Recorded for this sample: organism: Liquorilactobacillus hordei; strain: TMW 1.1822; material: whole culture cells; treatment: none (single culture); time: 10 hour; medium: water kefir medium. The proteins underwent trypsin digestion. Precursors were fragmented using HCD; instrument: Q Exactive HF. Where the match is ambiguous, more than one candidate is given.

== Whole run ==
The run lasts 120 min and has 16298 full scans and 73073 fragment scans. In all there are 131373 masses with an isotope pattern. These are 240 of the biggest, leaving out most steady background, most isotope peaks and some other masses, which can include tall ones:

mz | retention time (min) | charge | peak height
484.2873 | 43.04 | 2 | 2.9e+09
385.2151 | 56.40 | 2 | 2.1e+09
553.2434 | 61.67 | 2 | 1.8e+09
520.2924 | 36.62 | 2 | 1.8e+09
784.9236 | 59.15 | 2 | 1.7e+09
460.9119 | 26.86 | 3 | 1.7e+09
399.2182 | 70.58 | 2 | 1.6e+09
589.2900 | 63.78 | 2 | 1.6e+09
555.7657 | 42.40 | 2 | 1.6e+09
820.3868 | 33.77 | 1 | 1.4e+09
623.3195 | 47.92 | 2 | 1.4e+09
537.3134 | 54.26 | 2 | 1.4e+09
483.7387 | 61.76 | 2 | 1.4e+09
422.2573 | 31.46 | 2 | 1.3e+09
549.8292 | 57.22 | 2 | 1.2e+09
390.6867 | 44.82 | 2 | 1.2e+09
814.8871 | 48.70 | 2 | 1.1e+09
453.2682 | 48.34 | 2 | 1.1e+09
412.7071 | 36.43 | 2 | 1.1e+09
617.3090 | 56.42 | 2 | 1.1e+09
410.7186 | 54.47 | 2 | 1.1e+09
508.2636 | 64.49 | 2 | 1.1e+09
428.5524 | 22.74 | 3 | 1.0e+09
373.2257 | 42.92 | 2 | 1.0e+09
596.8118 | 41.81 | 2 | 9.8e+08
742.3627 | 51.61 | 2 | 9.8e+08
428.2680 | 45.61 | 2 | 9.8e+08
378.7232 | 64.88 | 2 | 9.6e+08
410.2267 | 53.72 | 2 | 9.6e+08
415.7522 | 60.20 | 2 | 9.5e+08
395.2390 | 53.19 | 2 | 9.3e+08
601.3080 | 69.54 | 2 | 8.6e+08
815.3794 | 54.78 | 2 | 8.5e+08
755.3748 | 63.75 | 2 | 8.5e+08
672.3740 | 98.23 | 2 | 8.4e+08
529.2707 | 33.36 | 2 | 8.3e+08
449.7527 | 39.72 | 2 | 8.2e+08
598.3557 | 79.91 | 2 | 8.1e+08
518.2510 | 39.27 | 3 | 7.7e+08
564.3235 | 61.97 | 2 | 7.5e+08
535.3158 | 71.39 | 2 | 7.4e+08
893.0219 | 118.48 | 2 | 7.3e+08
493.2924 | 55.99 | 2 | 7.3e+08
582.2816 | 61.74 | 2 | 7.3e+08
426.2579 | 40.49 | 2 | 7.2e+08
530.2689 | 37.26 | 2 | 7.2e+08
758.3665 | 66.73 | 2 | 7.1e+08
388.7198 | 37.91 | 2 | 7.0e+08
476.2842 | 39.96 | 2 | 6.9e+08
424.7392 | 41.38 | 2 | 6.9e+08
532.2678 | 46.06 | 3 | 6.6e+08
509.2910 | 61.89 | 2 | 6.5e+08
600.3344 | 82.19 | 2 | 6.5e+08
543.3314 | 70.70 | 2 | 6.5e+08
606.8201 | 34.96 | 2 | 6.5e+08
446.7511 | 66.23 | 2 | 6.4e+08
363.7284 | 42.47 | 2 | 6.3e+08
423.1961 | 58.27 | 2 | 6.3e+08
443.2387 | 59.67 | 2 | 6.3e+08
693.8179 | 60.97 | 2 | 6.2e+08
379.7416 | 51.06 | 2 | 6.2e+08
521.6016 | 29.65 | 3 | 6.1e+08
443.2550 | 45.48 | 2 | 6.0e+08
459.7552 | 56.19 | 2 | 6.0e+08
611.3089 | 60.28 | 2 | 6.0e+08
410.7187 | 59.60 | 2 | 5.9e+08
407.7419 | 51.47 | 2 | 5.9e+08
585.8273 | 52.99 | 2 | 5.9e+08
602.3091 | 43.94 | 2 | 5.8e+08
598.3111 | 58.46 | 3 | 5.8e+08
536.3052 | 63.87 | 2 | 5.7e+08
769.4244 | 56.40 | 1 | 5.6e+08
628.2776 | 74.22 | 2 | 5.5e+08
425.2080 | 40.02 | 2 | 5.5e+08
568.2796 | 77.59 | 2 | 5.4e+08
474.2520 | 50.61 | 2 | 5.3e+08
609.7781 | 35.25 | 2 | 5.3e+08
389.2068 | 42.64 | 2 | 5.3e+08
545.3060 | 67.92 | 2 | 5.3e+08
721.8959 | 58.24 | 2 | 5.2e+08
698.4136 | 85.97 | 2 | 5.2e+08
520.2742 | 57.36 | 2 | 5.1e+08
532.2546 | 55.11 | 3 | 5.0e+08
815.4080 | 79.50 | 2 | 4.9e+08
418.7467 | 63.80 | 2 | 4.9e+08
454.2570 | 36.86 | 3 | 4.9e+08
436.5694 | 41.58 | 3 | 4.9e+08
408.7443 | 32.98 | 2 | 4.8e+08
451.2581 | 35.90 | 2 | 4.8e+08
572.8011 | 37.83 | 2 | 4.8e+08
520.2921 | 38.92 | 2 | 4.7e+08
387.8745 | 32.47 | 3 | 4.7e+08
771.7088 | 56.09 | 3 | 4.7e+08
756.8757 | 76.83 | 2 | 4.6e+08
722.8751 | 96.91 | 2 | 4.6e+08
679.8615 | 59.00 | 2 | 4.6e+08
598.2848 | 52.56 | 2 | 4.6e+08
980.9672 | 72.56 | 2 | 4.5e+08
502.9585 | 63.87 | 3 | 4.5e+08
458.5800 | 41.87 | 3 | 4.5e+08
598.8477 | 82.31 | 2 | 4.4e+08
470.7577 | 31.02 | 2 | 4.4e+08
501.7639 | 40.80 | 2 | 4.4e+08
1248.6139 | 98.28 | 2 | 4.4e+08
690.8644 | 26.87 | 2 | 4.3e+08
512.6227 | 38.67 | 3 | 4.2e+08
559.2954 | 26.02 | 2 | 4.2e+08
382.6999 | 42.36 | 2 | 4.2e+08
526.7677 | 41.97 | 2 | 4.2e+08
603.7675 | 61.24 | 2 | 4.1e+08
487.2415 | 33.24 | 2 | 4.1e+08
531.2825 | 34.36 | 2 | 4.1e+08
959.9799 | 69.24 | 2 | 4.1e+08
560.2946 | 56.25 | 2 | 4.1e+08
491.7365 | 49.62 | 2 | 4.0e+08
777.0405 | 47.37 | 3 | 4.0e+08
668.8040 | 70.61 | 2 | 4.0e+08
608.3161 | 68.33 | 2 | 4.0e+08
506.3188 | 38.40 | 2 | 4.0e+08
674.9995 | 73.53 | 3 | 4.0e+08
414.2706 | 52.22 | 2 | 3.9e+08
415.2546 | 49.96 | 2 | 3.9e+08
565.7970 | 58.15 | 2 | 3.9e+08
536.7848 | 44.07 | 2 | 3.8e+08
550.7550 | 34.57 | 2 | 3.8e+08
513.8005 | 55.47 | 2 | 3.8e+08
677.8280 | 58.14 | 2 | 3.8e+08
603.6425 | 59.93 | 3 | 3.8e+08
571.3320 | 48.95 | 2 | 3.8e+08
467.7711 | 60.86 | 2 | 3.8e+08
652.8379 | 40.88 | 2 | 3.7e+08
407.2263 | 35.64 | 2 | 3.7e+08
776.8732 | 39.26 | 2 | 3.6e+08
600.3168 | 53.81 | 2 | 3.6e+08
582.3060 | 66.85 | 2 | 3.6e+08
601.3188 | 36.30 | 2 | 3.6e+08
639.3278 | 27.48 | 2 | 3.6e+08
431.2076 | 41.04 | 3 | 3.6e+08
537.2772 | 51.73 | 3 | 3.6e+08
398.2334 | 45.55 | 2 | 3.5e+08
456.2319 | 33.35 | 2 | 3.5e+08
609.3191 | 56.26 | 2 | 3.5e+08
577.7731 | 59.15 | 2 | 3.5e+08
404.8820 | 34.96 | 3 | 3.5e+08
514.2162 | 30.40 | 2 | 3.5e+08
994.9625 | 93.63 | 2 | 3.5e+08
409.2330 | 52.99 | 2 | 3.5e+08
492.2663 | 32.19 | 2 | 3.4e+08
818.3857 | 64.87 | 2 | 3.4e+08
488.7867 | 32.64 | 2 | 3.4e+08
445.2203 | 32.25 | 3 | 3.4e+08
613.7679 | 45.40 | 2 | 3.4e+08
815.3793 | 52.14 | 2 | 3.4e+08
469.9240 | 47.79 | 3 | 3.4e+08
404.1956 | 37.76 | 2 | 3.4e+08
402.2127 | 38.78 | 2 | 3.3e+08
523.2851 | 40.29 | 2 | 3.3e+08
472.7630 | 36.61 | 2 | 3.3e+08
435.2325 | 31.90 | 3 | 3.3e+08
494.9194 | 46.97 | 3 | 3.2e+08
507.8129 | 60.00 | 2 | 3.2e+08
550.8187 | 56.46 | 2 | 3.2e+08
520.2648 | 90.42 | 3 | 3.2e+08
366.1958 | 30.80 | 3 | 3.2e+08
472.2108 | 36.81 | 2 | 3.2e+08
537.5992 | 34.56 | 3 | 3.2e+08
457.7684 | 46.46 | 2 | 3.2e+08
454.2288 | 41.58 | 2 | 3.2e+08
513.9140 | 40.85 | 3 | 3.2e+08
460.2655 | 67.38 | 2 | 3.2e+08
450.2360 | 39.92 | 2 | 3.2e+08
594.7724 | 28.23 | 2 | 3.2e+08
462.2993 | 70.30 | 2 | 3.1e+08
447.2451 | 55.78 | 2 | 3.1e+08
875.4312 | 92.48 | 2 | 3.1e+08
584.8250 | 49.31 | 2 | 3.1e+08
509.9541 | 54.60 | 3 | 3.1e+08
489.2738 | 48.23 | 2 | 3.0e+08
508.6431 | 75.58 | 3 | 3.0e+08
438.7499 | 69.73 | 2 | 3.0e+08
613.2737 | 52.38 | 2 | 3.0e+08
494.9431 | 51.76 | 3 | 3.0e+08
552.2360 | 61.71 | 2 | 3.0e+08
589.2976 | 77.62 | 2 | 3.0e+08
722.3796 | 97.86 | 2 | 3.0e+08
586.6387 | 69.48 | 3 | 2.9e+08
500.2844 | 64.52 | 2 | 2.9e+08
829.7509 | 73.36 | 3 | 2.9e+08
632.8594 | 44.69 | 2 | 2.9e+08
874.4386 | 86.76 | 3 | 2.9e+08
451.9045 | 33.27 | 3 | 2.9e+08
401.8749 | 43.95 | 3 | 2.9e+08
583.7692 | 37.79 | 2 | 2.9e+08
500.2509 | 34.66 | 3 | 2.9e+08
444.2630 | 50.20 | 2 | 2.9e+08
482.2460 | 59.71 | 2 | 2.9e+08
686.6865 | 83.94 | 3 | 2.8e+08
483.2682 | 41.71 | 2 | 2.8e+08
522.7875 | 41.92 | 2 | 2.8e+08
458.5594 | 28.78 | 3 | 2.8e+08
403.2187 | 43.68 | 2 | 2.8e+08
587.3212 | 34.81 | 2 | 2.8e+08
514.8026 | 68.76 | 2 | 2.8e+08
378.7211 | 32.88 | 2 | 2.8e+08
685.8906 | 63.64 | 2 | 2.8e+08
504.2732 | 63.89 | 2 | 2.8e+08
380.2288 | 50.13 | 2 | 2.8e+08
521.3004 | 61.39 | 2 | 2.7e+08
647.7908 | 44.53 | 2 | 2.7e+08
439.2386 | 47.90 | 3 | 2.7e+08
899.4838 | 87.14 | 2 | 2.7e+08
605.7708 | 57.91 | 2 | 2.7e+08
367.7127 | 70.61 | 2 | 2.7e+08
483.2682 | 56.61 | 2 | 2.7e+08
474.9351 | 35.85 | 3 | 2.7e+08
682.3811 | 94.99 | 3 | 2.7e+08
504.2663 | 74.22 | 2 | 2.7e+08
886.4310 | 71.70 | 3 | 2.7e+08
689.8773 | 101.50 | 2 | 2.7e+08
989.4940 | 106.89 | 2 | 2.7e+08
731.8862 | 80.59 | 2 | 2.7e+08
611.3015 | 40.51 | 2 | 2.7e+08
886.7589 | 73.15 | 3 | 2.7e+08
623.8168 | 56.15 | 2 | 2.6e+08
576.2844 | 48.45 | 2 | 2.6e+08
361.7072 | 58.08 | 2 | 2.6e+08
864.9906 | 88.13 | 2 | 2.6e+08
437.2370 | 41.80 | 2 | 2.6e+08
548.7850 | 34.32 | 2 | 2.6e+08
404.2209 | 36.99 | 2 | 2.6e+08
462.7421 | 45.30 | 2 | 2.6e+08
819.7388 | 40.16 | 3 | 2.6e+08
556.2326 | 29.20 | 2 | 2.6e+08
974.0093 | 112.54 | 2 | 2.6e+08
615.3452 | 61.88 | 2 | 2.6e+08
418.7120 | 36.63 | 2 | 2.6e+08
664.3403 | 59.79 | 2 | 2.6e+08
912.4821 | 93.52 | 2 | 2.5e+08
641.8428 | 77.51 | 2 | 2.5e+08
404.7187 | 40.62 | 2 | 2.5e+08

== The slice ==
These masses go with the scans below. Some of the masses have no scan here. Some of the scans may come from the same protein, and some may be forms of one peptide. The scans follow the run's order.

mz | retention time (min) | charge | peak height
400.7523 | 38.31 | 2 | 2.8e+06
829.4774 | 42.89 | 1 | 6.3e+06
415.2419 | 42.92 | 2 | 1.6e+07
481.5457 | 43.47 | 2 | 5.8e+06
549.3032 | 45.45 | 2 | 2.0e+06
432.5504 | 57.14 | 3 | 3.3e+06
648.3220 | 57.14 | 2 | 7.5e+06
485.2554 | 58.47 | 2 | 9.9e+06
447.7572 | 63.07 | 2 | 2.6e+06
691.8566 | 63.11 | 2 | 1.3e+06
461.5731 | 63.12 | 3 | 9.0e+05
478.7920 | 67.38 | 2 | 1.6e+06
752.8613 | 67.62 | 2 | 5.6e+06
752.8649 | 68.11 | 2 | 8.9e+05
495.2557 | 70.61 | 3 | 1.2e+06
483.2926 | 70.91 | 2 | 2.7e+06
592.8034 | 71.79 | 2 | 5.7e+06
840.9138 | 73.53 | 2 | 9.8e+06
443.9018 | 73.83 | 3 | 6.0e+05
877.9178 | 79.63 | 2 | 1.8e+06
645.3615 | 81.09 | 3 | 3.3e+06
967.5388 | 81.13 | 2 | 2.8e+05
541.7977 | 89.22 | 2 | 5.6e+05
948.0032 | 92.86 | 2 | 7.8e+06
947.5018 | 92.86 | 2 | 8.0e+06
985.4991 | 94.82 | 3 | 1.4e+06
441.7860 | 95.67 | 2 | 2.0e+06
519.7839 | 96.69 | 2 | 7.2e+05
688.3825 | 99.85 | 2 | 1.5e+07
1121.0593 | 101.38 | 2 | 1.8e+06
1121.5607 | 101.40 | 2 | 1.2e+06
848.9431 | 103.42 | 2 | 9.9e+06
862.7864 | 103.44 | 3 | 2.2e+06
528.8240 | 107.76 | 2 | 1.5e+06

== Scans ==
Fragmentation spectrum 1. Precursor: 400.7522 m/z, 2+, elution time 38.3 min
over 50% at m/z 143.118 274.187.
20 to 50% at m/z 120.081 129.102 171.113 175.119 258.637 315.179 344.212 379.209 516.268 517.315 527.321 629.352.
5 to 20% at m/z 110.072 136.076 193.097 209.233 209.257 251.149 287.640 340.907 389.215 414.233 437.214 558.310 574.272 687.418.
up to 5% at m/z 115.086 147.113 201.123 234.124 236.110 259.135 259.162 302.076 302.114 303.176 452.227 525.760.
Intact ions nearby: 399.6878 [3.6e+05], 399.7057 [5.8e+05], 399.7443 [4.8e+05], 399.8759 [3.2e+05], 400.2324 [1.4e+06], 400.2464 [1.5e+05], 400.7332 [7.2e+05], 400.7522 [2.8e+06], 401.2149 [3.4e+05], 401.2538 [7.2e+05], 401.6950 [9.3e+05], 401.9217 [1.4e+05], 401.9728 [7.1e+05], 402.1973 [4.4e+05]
Explained peaks:
  274.19 y2
  143.12 a2
  344.21 y6^2+
  517.32 y4
  171.11 b2
  175.12 y1
  527.32 b5
  389.22 y3
  687.42 y6
  414.23 internal-GIKD
  259.16 y4^2+
Proposed peptide: LGIKDVR
Reliability: 99%

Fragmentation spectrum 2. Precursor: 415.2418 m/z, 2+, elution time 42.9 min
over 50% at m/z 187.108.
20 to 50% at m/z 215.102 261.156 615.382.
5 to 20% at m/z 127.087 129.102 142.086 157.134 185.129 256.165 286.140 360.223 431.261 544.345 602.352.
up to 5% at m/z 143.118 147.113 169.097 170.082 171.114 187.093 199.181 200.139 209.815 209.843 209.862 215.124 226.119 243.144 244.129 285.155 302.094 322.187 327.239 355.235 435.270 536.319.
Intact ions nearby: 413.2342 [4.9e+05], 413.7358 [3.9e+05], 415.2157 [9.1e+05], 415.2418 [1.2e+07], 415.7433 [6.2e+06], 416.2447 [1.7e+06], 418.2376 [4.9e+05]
Explained peaks:
  187.11 a2
  615.38 y6
  215.10 b2
  261.16 y2
  431.26 y4
  256.17 internal-ALA
  544.35 y5
  286.14 b3
  360.22 y3
  185.13 internal-AL
  129.10 y1-H2O
  157.13 internal-AL-CO
  244.13 y2-NH3
  355.24 internal-VALA
  147.11 y1
  143.12 internal-VA-CO
  171.11 internal-VA
  285.16 internal-AVN
  243.14 y2-H2O
Proposed peptide: DVALAVNK
Reliability: 99%

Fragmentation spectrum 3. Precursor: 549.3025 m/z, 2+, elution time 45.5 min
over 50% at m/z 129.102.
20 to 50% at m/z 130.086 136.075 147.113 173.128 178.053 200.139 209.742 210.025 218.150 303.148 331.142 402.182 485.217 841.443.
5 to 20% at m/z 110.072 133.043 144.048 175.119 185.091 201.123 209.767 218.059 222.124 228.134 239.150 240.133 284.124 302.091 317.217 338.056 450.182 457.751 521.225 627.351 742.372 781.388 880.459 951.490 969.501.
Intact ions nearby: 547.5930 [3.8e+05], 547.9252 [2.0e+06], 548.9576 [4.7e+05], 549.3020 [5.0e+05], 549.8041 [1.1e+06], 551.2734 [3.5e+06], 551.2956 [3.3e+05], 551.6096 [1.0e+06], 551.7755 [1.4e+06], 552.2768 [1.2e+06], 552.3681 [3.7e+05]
Explained peaks:
  129.10 y1-H2O
  200.14 y2-H2O
  136.08 immonium Y
  147.11 y1
  841.44 y7
  218.15 y2
  130.09 y1-NH3
  240.13 b2-NH3
  969.50 y8
  781.39 b6
  201.12 y2-NH3
  951.49 b8
  239.15 b2-H2O
  742.37 y6
  627.35 y5
  317.22 y3
  880.46 b7
Proposed peptide: KQVDFYVAK
Reliability: 99%

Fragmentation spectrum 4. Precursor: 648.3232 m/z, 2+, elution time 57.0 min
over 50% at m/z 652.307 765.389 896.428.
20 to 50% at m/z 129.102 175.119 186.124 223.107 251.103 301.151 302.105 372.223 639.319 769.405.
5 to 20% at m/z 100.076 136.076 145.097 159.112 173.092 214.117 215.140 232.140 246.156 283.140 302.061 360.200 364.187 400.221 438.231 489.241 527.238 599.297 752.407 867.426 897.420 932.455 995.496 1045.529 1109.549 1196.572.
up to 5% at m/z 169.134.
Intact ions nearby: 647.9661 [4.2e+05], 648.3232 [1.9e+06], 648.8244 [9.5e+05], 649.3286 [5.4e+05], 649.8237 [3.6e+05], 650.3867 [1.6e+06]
Explained peaks:
  896.43 y7
  652.31 y5
  765.39 y6
  301.15 b3
  186.12 internal-NV-CO
  372.22 a4
  639.32 precursor-H2O^2+
  175.12 y1
  995.50 y8
  489.24 y4
  283.14 b3-H2O
  1196.57 y10
  360.20 y3
  136.08 immonium Y
  159.11 a2
  400.22 b4
  232.14 y2
  214.12 internal-NV
  1109.55 y9
Proposed peptide: VSNVMLYEQGR
Reliability: 99%

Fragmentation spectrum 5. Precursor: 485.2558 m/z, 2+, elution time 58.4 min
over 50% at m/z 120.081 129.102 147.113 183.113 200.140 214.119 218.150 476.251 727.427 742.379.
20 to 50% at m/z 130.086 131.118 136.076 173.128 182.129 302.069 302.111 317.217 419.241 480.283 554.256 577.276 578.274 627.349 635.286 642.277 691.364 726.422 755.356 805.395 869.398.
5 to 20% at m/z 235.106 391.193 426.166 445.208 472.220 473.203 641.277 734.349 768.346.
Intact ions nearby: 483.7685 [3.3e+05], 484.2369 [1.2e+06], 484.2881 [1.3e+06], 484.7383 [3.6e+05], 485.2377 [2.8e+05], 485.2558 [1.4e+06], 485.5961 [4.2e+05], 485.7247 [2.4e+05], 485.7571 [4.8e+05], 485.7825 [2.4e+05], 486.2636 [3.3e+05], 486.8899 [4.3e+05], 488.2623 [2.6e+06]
Compared with scan 3, the neutral mass is about 128.09 Da lighter. Shared peaks include that scan's y1, y2, y3, y5 and y6.
Explained peaks:
  120.08 immonium F
  218.15 y2
  476.25 precursor-H2O^2+
  742.38 y6
  129.10 y1-H2O
  200.14 a2
  147.11 y1
  136.08 immonium Y
  480.28 y4
  635.29 b5-H2O
  130.09 y1-NH3
  317.22 y3
  627.35 y5
  805.40 b7-H2O
  426.17 internal-DFY
  734.35 b6-H2O
  473.20 b4-NH3
  472.22 b4-H2O
Proposed peptide: QVDFYVAK
Reliability: 99%

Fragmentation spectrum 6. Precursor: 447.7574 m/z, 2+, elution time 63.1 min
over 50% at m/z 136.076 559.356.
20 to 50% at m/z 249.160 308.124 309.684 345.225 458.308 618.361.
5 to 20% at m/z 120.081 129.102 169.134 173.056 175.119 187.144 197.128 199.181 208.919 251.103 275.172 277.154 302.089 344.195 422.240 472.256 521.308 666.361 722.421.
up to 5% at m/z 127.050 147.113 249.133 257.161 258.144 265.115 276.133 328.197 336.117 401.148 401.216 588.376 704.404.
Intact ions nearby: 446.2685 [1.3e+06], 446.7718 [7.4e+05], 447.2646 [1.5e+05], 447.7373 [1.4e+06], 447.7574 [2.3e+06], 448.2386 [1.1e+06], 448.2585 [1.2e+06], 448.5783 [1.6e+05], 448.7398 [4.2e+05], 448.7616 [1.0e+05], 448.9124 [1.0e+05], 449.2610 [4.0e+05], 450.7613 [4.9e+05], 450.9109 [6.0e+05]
Explained peaks:
  136.08 immonium Y
  249.16 a2
  618.36 y5
  309.68 y5^2+
  422.24 y3
  169.13 internal-PV-CO
  197.13 internal-PV
  521.31 y4
  275.17 y2
  472.26 internal-PVFQ
  129.10 y1-H2O
  120.08 immonium F
  277.15 b2
  344.20 internal-PVF
  258.14 y2-NH3
  276.13 internal-FQ
  147.11 y1
  257.16 y2-H2O
Proposed peptide: LYPVFQK
Reliability: 99%

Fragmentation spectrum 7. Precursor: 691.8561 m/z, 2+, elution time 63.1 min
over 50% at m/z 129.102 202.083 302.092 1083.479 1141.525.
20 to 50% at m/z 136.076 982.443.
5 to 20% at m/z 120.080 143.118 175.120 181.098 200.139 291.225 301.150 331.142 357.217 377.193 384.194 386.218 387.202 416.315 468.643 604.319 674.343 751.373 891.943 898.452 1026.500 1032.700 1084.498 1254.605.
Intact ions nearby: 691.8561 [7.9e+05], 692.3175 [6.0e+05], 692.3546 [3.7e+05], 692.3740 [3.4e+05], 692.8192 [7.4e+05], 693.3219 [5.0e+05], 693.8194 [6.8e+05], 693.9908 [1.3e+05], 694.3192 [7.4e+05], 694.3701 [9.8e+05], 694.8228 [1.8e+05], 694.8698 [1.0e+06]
Explained peaks:
  1141.53 y9
  1026.50 y8
  175.12 y1
  1254.61 y10
  898.45 y7
  751.37 y6
  120.08 immonium F
  357.22 b3
Proposed peptide: KLDQFFQETAR
Reliability: 99%

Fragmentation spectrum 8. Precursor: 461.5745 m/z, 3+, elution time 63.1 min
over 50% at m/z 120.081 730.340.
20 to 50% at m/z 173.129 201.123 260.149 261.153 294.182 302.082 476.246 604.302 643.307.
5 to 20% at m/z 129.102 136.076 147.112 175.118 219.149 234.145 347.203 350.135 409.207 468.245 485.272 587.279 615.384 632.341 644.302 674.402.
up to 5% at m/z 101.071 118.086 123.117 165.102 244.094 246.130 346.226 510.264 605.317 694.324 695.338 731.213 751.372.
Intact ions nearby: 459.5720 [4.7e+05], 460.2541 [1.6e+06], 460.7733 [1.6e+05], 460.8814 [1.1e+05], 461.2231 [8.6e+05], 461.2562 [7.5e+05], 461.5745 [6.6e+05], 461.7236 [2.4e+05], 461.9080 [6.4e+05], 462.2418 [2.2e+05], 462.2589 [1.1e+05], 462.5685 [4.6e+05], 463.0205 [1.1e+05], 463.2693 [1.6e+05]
Explained peaks:
  120.08 immonium F
  476.25 y4
  604.30 y5
  632.34 b5
  587.28 y5-NH3
  175.12 y1
  347.20 y3
  468.25 b4-NH3
  485.27 b4
  101.07 immonium Q
  751.37 y6
  165.10 y3-H2O^2+
Proposed peptide: KLDQFFQETAR
Reliability: 99%

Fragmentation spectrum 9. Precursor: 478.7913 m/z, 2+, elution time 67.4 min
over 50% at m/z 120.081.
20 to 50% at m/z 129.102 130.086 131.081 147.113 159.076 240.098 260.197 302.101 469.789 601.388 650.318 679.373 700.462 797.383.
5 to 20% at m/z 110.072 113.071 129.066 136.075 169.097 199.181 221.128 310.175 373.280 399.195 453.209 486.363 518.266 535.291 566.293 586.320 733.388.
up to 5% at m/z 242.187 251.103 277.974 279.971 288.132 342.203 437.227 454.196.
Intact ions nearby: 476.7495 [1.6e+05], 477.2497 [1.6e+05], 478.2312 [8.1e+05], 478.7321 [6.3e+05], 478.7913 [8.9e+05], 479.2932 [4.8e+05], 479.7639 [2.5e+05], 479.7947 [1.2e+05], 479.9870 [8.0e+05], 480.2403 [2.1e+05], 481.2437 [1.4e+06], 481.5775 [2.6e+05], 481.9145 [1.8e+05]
Explained peaks:
  147.11 y1
  260.20 y2
  469.79 precursor-H2O^2+
  129.10 y1-H2O
  240.10 b2-NH3
  601.39 y5
  679.37 b6-H2O
  130.09 y1-NH3
  700.46 y6
  566.29 b5-H2O
  373.28 y3
  486.36 y4
  453.21 b4-H2O
  342.20 internal-DLI
  454.20 b4-NH3
  242.19 y2-H2O
Proposed peptide: QQVDLILK
Reliability: 99%

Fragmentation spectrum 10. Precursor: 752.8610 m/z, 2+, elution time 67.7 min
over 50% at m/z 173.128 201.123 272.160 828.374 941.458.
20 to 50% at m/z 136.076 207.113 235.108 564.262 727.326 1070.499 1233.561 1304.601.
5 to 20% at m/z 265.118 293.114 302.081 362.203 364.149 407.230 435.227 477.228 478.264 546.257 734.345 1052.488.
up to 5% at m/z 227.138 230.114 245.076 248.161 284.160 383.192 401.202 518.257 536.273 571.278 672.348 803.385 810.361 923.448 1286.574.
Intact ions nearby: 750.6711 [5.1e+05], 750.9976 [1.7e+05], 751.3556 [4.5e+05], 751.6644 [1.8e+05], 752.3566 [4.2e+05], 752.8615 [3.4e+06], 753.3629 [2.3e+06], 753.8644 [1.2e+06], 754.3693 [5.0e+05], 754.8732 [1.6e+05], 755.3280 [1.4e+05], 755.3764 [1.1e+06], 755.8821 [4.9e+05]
Explained peaks:
  201.12 b2
  173.13 a2
  272.16 b3
  828.37 y7
  941.46 b8
  564.26 b5
  727.33 y6
  1070.50 y9
  1233.56 y10
  136.08 immonium Y
  1304.60 y11
  207.11 internal-AY-CO
  235.11 internal-AY
  293.11 internal-YE
  364.15 internal-AYE
  362.20 y3
  477.23 y4
  546.26 b5-H2O
  407.23 a4
  265.12 internal-TY
  1052.49 y9-H2O
  435.23 b4
  923.45 b8-H2O
  536.27 a5
  248.16 y2
  810.36 y7-H2O
Proposed peptide: SLAYELTYSDNTK
Reliability: 99%

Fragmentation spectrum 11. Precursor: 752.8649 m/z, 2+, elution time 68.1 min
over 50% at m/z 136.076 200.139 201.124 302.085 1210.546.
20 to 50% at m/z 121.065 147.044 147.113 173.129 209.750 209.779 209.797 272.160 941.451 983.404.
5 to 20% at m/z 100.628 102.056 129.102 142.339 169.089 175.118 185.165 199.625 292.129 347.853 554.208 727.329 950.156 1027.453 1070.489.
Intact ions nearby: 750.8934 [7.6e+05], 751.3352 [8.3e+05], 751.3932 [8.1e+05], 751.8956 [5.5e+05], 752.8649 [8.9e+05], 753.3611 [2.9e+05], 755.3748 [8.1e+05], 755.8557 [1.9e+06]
Same precursor as scan 10 and at about the same time. Recurring here: scan 10's b2, b3, b8, y6 and y9.
Explained peaks:
  136.08 immonium Y
  201.12 b2
  173.13 a2
  941.45 b8
  272.16 b3
  147.11 y1
  727.33 y6
  102.06 immonium E
  1070.49 y9
  129.10 y1-H2O
Proposed peptide: SLAYELTYSDNTK
Reliability: 99%

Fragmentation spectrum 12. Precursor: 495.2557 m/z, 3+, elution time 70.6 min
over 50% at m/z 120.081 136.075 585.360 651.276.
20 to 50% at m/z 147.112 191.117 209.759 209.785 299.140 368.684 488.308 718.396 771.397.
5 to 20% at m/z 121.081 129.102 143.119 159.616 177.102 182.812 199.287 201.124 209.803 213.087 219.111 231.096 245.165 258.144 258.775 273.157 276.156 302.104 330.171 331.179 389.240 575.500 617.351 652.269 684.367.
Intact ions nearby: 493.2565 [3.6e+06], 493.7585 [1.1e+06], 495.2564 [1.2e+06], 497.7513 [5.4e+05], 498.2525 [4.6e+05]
Explained peaks:
  136.08 immonium Y
  651.28 b5
  718.40 y6
  147.11 y1
  488.31 y4
  129.10 y1-H2O
  389.24 y3
  617.35 y5
  276.16 y2
  258.14 y2-H2O
Proposed peptide: YDRDTITEVLEK selected as M+2
Reliability: 99%

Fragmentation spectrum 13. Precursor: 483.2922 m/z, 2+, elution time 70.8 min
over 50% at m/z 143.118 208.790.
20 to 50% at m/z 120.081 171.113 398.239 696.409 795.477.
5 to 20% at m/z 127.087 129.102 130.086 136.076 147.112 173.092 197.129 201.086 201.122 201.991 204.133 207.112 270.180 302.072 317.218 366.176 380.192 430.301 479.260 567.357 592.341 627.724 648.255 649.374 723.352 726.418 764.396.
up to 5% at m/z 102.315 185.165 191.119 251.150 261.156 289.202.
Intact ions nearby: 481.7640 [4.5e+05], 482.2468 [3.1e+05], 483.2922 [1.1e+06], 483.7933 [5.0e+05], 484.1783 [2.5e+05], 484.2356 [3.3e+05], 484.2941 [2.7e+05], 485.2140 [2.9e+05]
Explained peaks:
  143.12 a2
  795.48 y7
  696.41 y6
  171.11 b2
  398.24 y7^2+
  129.10 y1-H2O
  366.18 internal-VEH
  567.36 y5
  204.13 y2
  430.30 y4
  479.26 internal-IVEH
  147.11 y1
  270.18 b3
  317.22 y3
  130.09 y1-NH3
  380.19 internal-EHL
  649.37 b6
  251.15 internal-HL
Proposed peptide: GIVEHLLGK
Reliability: 99%

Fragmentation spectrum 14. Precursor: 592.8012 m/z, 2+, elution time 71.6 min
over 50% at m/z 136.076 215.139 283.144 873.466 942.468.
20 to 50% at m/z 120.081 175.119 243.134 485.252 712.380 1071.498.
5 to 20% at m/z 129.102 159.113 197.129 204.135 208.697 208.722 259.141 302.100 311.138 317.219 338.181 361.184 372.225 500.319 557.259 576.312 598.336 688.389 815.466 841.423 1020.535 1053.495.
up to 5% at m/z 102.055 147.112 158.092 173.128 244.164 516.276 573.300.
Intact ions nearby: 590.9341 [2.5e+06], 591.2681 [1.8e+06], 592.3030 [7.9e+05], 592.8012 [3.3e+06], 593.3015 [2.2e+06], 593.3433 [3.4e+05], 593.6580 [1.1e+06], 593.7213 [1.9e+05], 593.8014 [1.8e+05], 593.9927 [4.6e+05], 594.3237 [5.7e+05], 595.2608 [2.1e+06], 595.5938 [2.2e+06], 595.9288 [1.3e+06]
Explained peaks:
  136.08 immonium Y
  942.47 y7
  215.14 a2
  243.13 b2
  120.08 immonium F
  175.12 y1
  485.25 y3
  1071.50 y8
  712.38 y5
  841.42 y6
  338.18 y2
  598.34 y4
  1053.50 y8-H2O
  102.06 immonium E
  158.09 y1-NH3
Proposed peptide: IETENIFYR
Reliability: 99%
Likely co-fragmented peptide: YFGQEEILGK/2 at m/z 592.30, with y1 147.11, y2 204.14, b2 311.14, y3 317.22, y6 688.39, y8 873.47, y9 1020.54

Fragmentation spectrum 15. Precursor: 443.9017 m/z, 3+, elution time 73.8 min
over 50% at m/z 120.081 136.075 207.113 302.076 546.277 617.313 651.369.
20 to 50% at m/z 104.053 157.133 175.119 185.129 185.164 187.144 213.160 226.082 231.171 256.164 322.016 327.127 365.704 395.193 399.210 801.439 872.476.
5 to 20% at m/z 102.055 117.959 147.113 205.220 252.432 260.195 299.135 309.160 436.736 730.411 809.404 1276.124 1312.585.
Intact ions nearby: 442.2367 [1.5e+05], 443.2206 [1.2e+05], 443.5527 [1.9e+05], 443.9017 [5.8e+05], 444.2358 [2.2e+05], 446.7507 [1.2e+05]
Explained peaks:
  120.08 immonium F
  617.31 y5
  546.28 y4
  365.70 y6^2+
  399.21 y3
  157.13 internal-LA-CO
  256.16 internal-LAA
  185.13 internal-LA
  226.08 b2-H2O
  801.44 y7
  175.12 y1
  327.13 b3-H2O
  872.48 y8
  730.41 y6
  102.06 a1
  436.74 y8^2+
  309.16 y5^2+
Proposed peptide: ENTLAALAFHSR
Reliability: 99%

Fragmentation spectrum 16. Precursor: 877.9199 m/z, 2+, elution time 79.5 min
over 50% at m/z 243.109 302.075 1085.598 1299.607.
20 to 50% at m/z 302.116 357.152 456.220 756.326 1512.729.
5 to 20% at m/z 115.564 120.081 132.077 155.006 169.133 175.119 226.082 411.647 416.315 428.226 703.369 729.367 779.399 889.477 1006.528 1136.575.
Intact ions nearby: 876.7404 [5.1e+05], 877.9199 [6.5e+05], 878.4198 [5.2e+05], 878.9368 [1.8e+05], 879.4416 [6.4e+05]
Explained peaks:
  243.11 b2
  1299.61 y10
  456.22 b4
  1512.73 y12
  357.15 b3
  1136.58 y9
  175.12 y1
  428.23 a4
  226.08 b2-NH3
  779.40 y6
Proposed peptide: NQNVYEEVNLDYVR
Reliability: 90%

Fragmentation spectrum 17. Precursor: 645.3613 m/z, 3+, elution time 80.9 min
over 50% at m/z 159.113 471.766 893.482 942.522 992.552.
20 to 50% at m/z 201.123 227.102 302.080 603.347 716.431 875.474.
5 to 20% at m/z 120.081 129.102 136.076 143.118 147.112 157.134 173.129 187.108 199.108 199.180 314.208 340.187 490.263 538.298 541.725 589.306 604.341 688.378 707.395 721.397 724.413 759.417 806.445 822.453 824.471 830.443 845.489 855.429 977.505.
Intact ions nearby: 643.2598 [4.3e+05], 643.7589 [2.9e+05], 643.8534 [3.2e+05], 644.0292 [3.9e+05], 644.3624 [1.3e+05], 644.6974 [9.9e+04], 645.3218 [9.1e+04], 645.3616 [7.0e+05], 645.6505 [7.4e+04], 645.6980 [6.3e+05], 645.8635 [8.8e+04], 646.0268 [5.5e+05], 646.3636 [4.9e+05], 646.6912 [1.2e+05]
Explained peaks:
  471.77 y8^2+
  942.52 y8
  159.11 a2
  893.48 b9
  992.55 b10
  227.10 internal-PE
  716.43 y6
  875.47 b9-H2O
  603.35 y5
  490.26 y4
  822.45 b8
  199.11 internal-PE-CO
  129.10 y1-H2O
  340.19 internal-PEL
  721.40 b7
  187.11 b2
  147.11 y1
  830.44 b16^2+
Proposed peptide: SVGINHITAVPELINTQK
Reliability: 99%

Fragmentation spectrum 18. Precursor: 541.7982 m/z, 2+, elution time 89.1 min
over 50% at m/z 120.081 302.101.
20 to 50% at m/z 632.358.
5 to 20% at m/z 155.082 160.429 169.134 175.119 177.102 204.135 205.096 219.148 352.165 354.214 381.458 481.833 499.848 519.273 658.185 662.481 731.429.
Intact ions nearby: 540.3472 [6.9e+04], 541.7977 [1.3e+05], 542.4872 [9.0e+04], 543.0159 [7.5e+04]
Explained peaks:
  120.08 immonium F
  632.36 y6
  177.10 a2
  352.17 b3
  731.43 y7
  204.14 y2
  519.27 y5
  205.10 b2
Proposed peptide: GFFVISEVGK
Reliability: 99%

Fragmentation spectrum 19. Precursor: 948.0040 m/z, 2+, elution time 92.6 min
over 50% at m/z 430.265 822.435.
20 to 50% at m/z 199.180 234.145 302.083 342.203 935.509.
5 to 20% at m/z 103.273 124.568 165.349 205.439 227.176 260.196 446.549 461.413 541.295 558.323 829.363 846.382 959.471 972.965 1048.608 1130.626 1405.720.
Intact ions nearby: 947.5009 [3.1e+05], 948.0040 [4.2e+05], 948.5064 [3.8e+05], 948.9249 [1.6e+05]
Explained peaks:
  430.27 y4
  822.44 y7
  199.18 a2
  234.15 y2
  342.20 b3
  935.51 y8
  1048.61 y9
  558.32 y5
  227.18 b2
  1405.72 y12
  829.36 b7-NH3
  541.30 y5-NH3
  846.38 b7
  959.47 b8
Proposed peptide: IIDFNNELITYQPVSK selected as M+1
Reliability: 99%

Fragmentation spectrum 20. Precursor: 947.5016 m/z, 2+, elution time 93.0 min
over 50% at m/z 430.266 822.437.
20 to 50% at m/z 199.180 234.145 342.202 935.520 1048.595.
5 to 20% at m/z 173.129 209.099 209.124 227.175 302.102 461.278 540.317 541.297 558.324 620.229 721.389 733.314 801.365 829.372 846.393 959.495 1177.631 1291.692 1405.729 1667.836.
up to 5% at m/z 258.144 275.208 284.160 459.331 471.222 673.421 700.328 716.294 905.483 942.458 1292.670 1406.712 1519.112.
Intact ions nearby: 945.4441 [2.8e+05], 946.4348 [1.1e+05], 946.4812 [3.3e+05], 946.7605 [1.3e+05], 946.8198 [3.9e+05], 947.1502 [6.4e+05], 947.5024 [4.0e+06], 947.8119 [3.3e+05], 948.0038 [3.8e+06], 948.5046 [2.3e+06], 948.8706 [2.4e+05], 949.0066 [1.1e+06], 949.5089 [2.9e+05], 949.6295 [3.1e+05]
Explained peaks:
  430.27 y4
  822.44 y7
  199.18 a2
  935.52 y8
  342.20 b3
  1048.60 y9
  234.15 y2
  227.18 b2
  829.37 b7-NH3
  558.32 y5
  721.39 y6
  1405.73 y12
  1667.84 y14
  846.39 b7
  1291.69 y11
  541.30 y5-NH3
  1177.63 y10
  959.50 b8
  540.32 y5-H2O
  471.22 internal-NNEL
  942.46 b8-NH3
  700.33 b6-NH3
  284.16 internal-PVS
Proposed peptide: IIDFNNELITYQPVSK
Reliability: 99%

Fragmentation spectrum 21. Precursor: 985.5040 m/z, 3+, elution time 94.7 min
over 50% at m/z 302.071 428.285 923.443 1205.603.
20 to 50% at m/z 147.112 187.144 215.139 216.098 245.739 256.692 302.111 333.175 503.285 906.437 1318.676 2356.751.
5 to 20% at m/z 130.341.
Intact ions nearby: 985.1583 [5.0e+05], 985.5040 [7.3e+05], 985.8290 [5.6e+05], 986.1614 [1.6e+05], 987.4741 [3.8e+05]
Explained peaks:
  1205.60 b11
  923.44 y8
  1318.68 b12
  906.44 b8
  503.29 y5
  333.18 y3
  147.11 y1
  216.10 internal-SQ
Proposed peptide: IATAHPEWIEGIVSQNGNIYQEGLGEK selected as M+1
Reliability: 70%
Close rivals: IATAHPEWIEGIVSQN[Deamidated]GNIYQEGLGEK (confidence 15%)

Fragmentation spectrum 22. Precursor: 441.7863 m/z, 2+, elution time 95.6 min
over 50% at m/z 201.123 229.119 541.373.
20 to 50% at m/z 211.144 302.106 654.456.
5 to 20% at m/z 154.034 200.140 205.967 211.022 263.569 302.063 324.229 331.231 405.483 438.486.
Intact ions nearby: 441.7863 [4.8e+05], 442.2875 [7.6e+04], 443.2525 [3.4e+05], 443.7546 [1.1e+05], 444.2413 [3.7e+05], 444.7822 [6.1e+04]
Explained peaks:
  201.12 a2
  541.37 y5
  229.12 b2
  211.14 internal-IP
  654.46 y6
  324.23 internal-LIP
  331.23 y3
  200.14 y2-H2O
Proposed peptide: DLIPLLAK
Reliability: 90%

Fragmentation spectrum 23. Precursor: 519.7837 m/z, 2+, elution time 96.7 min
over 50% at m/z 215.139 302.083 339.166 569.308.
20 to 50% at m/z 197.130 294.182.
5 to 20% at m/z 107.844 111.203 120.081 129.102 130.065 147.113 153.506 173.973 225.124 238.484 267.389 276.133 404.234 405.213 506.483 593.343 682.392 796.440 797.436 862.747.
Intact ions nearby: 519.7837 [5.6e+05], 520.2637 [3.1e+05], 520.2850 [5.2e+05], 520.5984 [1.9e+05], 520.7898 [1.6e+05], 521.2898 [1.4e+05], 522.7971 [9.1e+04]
Explained peaks:
  569.31 y4
  215.14 a2
  339.17 b3-H2O
  294.18 y2
  120.08 immonium F
  276.13 internal-FQ
  796.44 y6
  129.10 y1-H2O
  225.12 b2-H2O
  147.11 y1
  682.39 y5
  405.21 y3-NH3
Proposed peptide: ELNLFQFK
Reliability: 98%

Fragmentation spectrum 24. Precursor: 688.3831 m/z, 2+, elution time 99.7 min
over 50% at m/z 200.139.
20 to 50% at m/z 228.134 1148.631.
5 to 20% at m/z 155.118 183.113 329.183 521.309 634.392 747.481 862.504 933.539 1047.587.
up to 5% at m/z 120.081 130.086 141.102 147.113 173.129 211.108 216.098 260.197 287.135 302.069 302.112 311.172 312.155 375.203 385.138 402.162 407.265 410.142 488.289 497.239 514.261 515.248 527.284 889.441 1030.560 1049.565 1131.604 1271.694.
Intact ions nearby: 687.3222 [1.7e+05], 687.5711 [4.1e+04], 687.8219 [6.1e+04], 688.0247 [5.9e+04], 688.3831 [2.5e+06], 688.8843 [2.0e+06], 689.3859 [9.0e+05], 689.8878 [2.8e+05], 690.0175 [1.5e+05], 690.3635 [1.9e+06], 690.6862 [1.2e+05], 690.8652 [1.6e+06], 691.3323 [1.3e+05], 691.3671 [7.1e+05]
Explained peaks:
  200.14 a2
  1148.63 y10
  228.13 b2
  1047.59 y9
  521.31 y4
  862.50 y7
  933.54 y8
  634.39 y5
  329.18 b3
  747.48 y6
  147.11 y1
  311.17 b3-H2O
  402.16 internal-TNAD
  1131.60 y10-NH3
  407.27 y3
  216.10 internal-TN
  260.20 y2
  375.20 internal-INF
  514.26 b5
  120.08 immonium F
  211.11 b2-NH3
  497.24 b5-NH3
  130.09 y1-NH3
  488.29 internal-IINF
  312.16 b3-NH3
  287.14 internal-TNA
  1030.56 y9-NH3
Proposed peptide: NITNADIINFIK
Reliability: 99%

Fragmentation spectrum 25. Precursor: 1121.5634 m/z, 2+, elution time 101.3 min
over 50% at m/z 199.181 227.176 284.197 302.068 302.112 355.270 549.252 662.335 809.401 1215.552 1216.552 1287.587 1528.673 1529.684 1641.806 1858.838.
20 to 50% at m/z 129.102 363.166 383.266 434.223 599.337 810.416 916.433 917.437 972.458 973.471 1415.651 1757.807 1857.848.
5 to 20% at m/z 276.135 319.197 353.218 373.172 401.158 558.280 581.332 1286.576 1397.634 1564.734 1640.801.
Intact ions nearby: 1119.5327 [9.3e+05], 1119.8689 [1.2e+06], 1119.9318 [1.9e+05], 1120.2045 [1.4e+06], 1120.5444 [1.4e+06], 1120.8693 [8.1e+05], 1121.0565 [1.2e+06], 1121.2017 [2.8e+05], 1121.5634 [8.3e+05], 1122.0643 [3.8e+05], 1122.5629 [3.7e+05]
Explained peaks:
  284.20 b3
  1529.68 y13 isotope
  549.25 y5
  227.18 b2
  355.27 a4
  1287.59 y11 isotope
  1528.67 y13
  199.18 a2
  662.34 y6
  809.40 y7
  1216.55 y10 isotope
  1215.55 y10
  1858.84 y16 isotope
  434.22 y4
  972.46 y8
  599.34 b6
  383.27 b4
  129.10 y1-H2O
  1857.85 y16
  1286.58 y11
  319.20 y3
  373.17 internal-GVTD
  1397.63 y12-NH3
  581.33 b6-H2O
Proposed peptide: ILGVTDLNQANEYFLDDTAK selected as M+2
Reliability: 80%
Close rivals: ILGVTDLN[Deamidated]QANEYFLDDTAK selected as M+1 (confidence 10%)

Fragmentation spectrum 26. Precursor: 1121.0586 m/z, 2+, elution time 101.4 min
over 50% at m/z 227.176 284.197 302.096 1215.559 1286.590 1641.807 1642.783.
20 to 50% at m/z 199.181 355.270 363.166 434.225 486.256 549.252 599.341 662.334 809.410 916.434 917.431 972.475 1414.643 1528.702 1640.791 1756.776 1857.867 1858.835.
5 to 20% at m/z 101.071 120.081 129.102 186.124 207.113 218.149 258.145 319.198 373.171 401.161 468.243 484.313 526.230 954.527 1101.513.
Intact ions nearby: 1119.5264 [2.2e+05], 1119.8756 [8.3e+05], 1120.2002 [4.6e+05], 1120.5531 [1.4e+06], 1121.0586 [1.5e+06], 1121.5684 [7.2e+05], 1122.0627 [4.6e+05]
Explained peaks:
  284.20 b3
  1286.59 y11
  227.18 b2
  1215.56 y10
  1528.70 y13
  549.25 y5
  809.41 y7
  1414.64 y12
  434.23 y4
  662.33 y6
  199.18 a2
  599.34 b6
  972.48 y8
  1756.78 y15
  1857.87 y16
  129.10 y1-H2O
  258.15 internal-GVT
  101.07 immonium Q
  1101.51 y9
  484.31 b5
  954.53 b9
  218.15 y2
  319.20 y3
  373.17 internal-GVTD
  120.08 immonium F
Proposed peptide: ILGVTDLNQANEYFLDDTAK selected as M+1
Reliability: 99%

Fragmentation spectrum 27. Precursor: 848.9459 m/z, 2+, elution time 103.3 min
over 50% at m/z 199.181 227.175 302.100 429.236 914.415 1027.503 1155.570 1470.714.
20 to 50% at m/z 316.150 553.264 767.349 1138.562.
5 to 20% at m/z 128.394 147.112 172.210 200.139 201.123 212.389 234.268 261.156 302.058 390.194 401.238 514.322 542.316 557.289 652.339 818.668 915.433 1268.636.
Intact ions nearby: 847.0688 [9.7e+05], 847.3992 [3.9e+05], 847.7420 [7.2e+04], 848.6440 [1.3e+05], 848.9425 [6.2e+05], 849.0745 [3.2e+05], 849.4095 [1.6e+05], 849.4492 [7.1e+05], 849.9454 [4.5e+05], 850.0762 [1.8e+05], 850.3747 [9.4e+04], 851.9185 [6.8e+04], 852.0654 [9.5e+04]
Explained peaks:
  199.18 a2
  227.18 b2
  429.24 b4
  1470.71 y13
  914.42 y8
  1155.57 y10
  1027.50 y9
  316.15 internal-LSD
  553.26 y5
  767.35 y7
  1138.56 y10-NH3
  1268.64 y11
  514.32 a5
  542.32 b5
  390.19 y4
  652.34 y6
  401.24 a4
  201.12 internal-LS
  261.16 y3
  147.11 y1
Proposed peptide: ILSDIQLFDVYEGGK
Reliability: 99%

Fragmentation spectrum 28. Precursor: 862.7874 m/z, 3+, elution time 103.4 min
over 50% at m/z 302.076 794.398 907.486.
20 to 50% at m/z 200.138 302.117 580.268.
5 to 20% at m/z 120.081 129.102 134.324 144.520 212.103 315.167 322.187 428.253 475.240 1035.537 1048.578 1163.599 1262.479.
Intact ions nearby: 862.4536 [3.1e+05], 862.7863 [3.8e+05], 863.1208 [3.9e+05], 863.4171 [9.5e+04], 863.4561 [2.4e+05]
Explained peaks:
  794.40 y6
  907.49 y7
  580.27 y4
  315.17 b3
  1048.58 b9
  428.25 b4
  212.10 internal-PN
  322.19 y2
  1163.60 y9
  120.08 immonium F
  1035.54 y8
Proposed peptide: VTNLKPFFTPNYQQLTIEEFR selected as M+1
Reliability: 90%

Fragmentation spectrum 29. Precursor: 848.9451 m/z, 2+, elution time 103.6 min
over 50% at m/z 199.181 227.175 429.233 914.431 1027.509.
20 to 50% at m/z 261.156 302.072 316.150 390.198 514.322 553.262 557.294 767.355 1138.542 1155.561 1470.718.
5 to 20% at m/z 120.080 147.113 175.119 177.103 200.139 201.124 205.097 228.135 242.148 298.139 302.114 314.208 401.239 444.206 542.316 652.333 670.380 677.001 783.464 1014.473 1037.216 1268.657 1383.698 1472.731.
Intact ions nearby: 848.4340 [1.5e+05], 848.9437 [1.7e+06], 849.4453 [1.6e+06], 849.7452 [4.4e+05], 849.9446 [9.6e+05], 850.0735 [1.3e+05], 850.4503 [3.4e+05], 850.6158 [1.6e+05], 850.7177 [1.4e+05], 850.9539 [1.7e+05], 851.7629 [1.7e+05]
The same precursor as scan 27 and at about the same time. The peaks in common include scan 27's y5, y6, y7, y8, y9, y10, y11 and y13.
Explained peaks:
  199.18 a2
  914.43 y8
  429.23 b4
  227.18 b2
  1027.51 y9
  1470.72 y13
  1155.56 y10
  553.26 y5
  767.36 y7
  316.15 internal-LSD
  261.16 y3
  1138.54 y10-NH3
  390.20 y4
  514.32 a5
  1383.70 y12
  120.08 immonium F
  314.21 b3
  652.33 y6
  670.38 b6
  542.32 b5
  242.15 internal-IQ
  401.24 a4
  1268.66 y11
  201.12 internal-LS
  298.14 internal-LSD-H2O
  783.46 b7
  147.11 y1
  444.21 internal-SDIQ
Proposed peptide: ILSDIQLFDVYEGGK
Reliability: 99%

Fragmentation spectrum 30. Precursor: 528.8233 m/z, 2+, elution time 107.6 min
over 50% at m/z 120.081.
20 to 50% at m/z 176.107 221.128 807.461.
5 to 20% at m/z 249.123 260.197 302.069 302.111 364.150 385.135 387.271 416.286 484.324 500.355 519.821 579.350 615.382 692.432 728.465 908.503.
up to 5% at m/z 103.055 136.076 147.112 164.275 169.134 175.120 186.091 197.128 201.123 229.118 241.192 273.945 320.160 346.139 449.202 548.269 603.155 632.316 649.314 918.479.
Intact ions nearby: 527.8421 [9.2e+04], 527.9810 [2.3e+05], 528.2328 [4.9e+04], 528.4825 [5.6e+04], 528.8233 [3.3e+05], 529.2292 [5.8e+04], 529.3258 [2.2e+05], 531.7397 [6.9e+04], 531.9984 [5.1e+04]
Explained peaks:
  615.38 y5
  519.82 precursor-H2O^2+
  728.47 y6
  500.36 y4
  387.27 y3
  175.12 y1
Proposed peptide: QSIIDLLVR
Reliability: 85%

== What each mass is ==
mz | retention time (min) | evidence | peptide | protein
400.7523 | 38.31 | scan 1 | LGIKDVR | pheT
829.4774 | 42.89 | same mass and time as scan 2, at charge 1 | DVALAVNK | pheT
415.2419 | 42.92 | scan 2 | DVALAVNK | pheT
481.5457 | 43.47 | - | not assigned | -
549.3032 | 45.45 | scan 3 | KQVDFYVAK | pheT
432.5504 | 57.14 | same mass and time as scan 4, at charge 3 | VSNVMLYEQGR | pheT
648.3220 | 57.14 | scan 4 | VSNVMLYEQGR | pheT
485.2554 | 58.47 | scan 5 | QVDFYVAK | pheT
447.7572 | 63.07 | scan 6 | LYPVFQK | Hydrolase (A0A3S6QS78)
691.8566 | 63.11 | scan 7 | KLDQFFQETAR | Phosphosulfolactate synthase (A0A3S6QSH7)
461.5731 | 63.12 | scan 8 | KLDQFFQETAR | Phosphosulfolactate synthase (A0A3S6QSH7)
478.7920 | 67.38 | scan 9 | QQVDLILK | Phosphosulfolactate synthase (A0A3S6QSH7)
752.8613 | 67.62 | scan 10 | SLAYELTYSDNTK | pheT
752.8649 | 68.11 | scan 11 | SLAYELTYSDNTK | pheT
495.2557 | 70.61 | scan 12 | YDRDTITEVLEK selected as M+2 | lipoate--protein ligase (A0A3S6QW76)
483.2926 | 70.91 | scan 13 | GIVEHLLGK | pheT
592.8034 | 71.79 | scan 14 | IETENIFYR | Hydrolase (A0A3S6QS78)
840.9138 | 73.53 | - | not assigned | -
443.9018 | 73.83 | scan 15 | ENTLAALAFHSR | Esterase (A0A3S6QRF1)
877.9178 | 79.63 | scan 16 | NQNVYEEVNLDYVR | lipoate--protein ligase (A0A3S6QW76)
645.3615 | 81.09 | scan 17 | SVGINHITAVPELINTQK | Esterase (A0A3S6QRF1)
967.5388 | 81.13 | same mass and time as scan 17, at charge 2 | SVGINHITAVPELINTQK | Esterase (A0A3S6QRF1)
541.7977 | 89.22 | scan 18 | GFFVISEVGK | Phosphosulfolactate synthase (A0A3S6QSH7)
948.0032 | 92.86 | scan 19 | IIDFNNELITYQPVSK selected as M+1 | pheT
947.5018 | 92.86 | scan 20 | IIDFNNELITYQPVSK | pheT
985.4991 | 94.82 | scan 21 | IATAHPEWIEGIVSQNGNIYQEGLGEK selected as M+1 (uncertain) | Hydrolase (A0A3S6QS78)
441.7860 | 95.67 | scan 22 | DLIPLLAK | Hydrolase (A0A3S6QS78)
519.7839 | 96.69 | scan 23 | ELNLFQFK | ABC transporter (A0A3S6QR03)
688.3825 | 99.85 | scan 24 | NITNADIINFIK | pheT
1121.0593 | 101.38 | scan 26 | ILGVTDLNQANEYFLDDTAK selected as M+1 | lipoate--protein ligase (A0A3S6QW76)
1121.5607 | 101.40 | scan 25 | ILGVTDLNQANEYFLDDTAK selected as M+2 (uncertain) | lipoate--protein ligase (A0A3S6QW76)
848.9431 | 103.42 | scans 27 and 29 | ILSDIQLFDVYEGGK | pheT
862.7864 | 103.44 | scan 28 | VTNLKPFFTPNYQQLTIEEFR selected as M+1 | lipoate--protein ligase (A0A3S6QW76)
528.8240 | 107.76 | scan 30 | QSIIDLLVR | lipoate--protein ligase (A0A3S6QW76)

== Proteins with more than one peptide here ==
- Scans 1, 2, 3, 4, 5, 10, 11, 13, 19, 20, 24, 27 and 29: 10 peptides of Phenylalanine--tRNA ligase beta subunit (pheT, A0A3Q8C9C8, Liquorilactobacillus hordei). These scans cover residues 572-582, 617-641, 695-710, 717-736, 742-756 and 763-775 of its 802 residues.
- Scans 6, 14, 21 and 22: 4 peptides of Hydrolase (BSQ49_11555, A0A3S6QS78, Liquorilactobacillus hordei). These scans cover residues 8-16, 41-48, 109-135 and 210-216 of its 280 residues.
- Scans 7, 8, 9 and 18: 3 peptides of Phosphosulfolactate synthase (BSQ49_02940, A0A3S6QSH7, Liquorilactobacillus hordei). These scans cover residues 92-102, 133-142 and 216-223 of its 257 residues.
- Scans 12, 16, 25, 26, 28 and 30: 5 peptides of lipoate--protein ligase (BSQ49_10020, A0A3S6QW76, Liquorilactobacillus hordei). These scans cover residues 46-59, 182-202, 209-228, 303-314 and 327-335 of its 337 residues.
- Scans 15 and 17: 2 peptides of Esterase (BSQ49_00955, A0A3S6QRF1, Liquorilactobacillus hordei). These scans cover residues 51-62 and 167-184 of its 273 residues.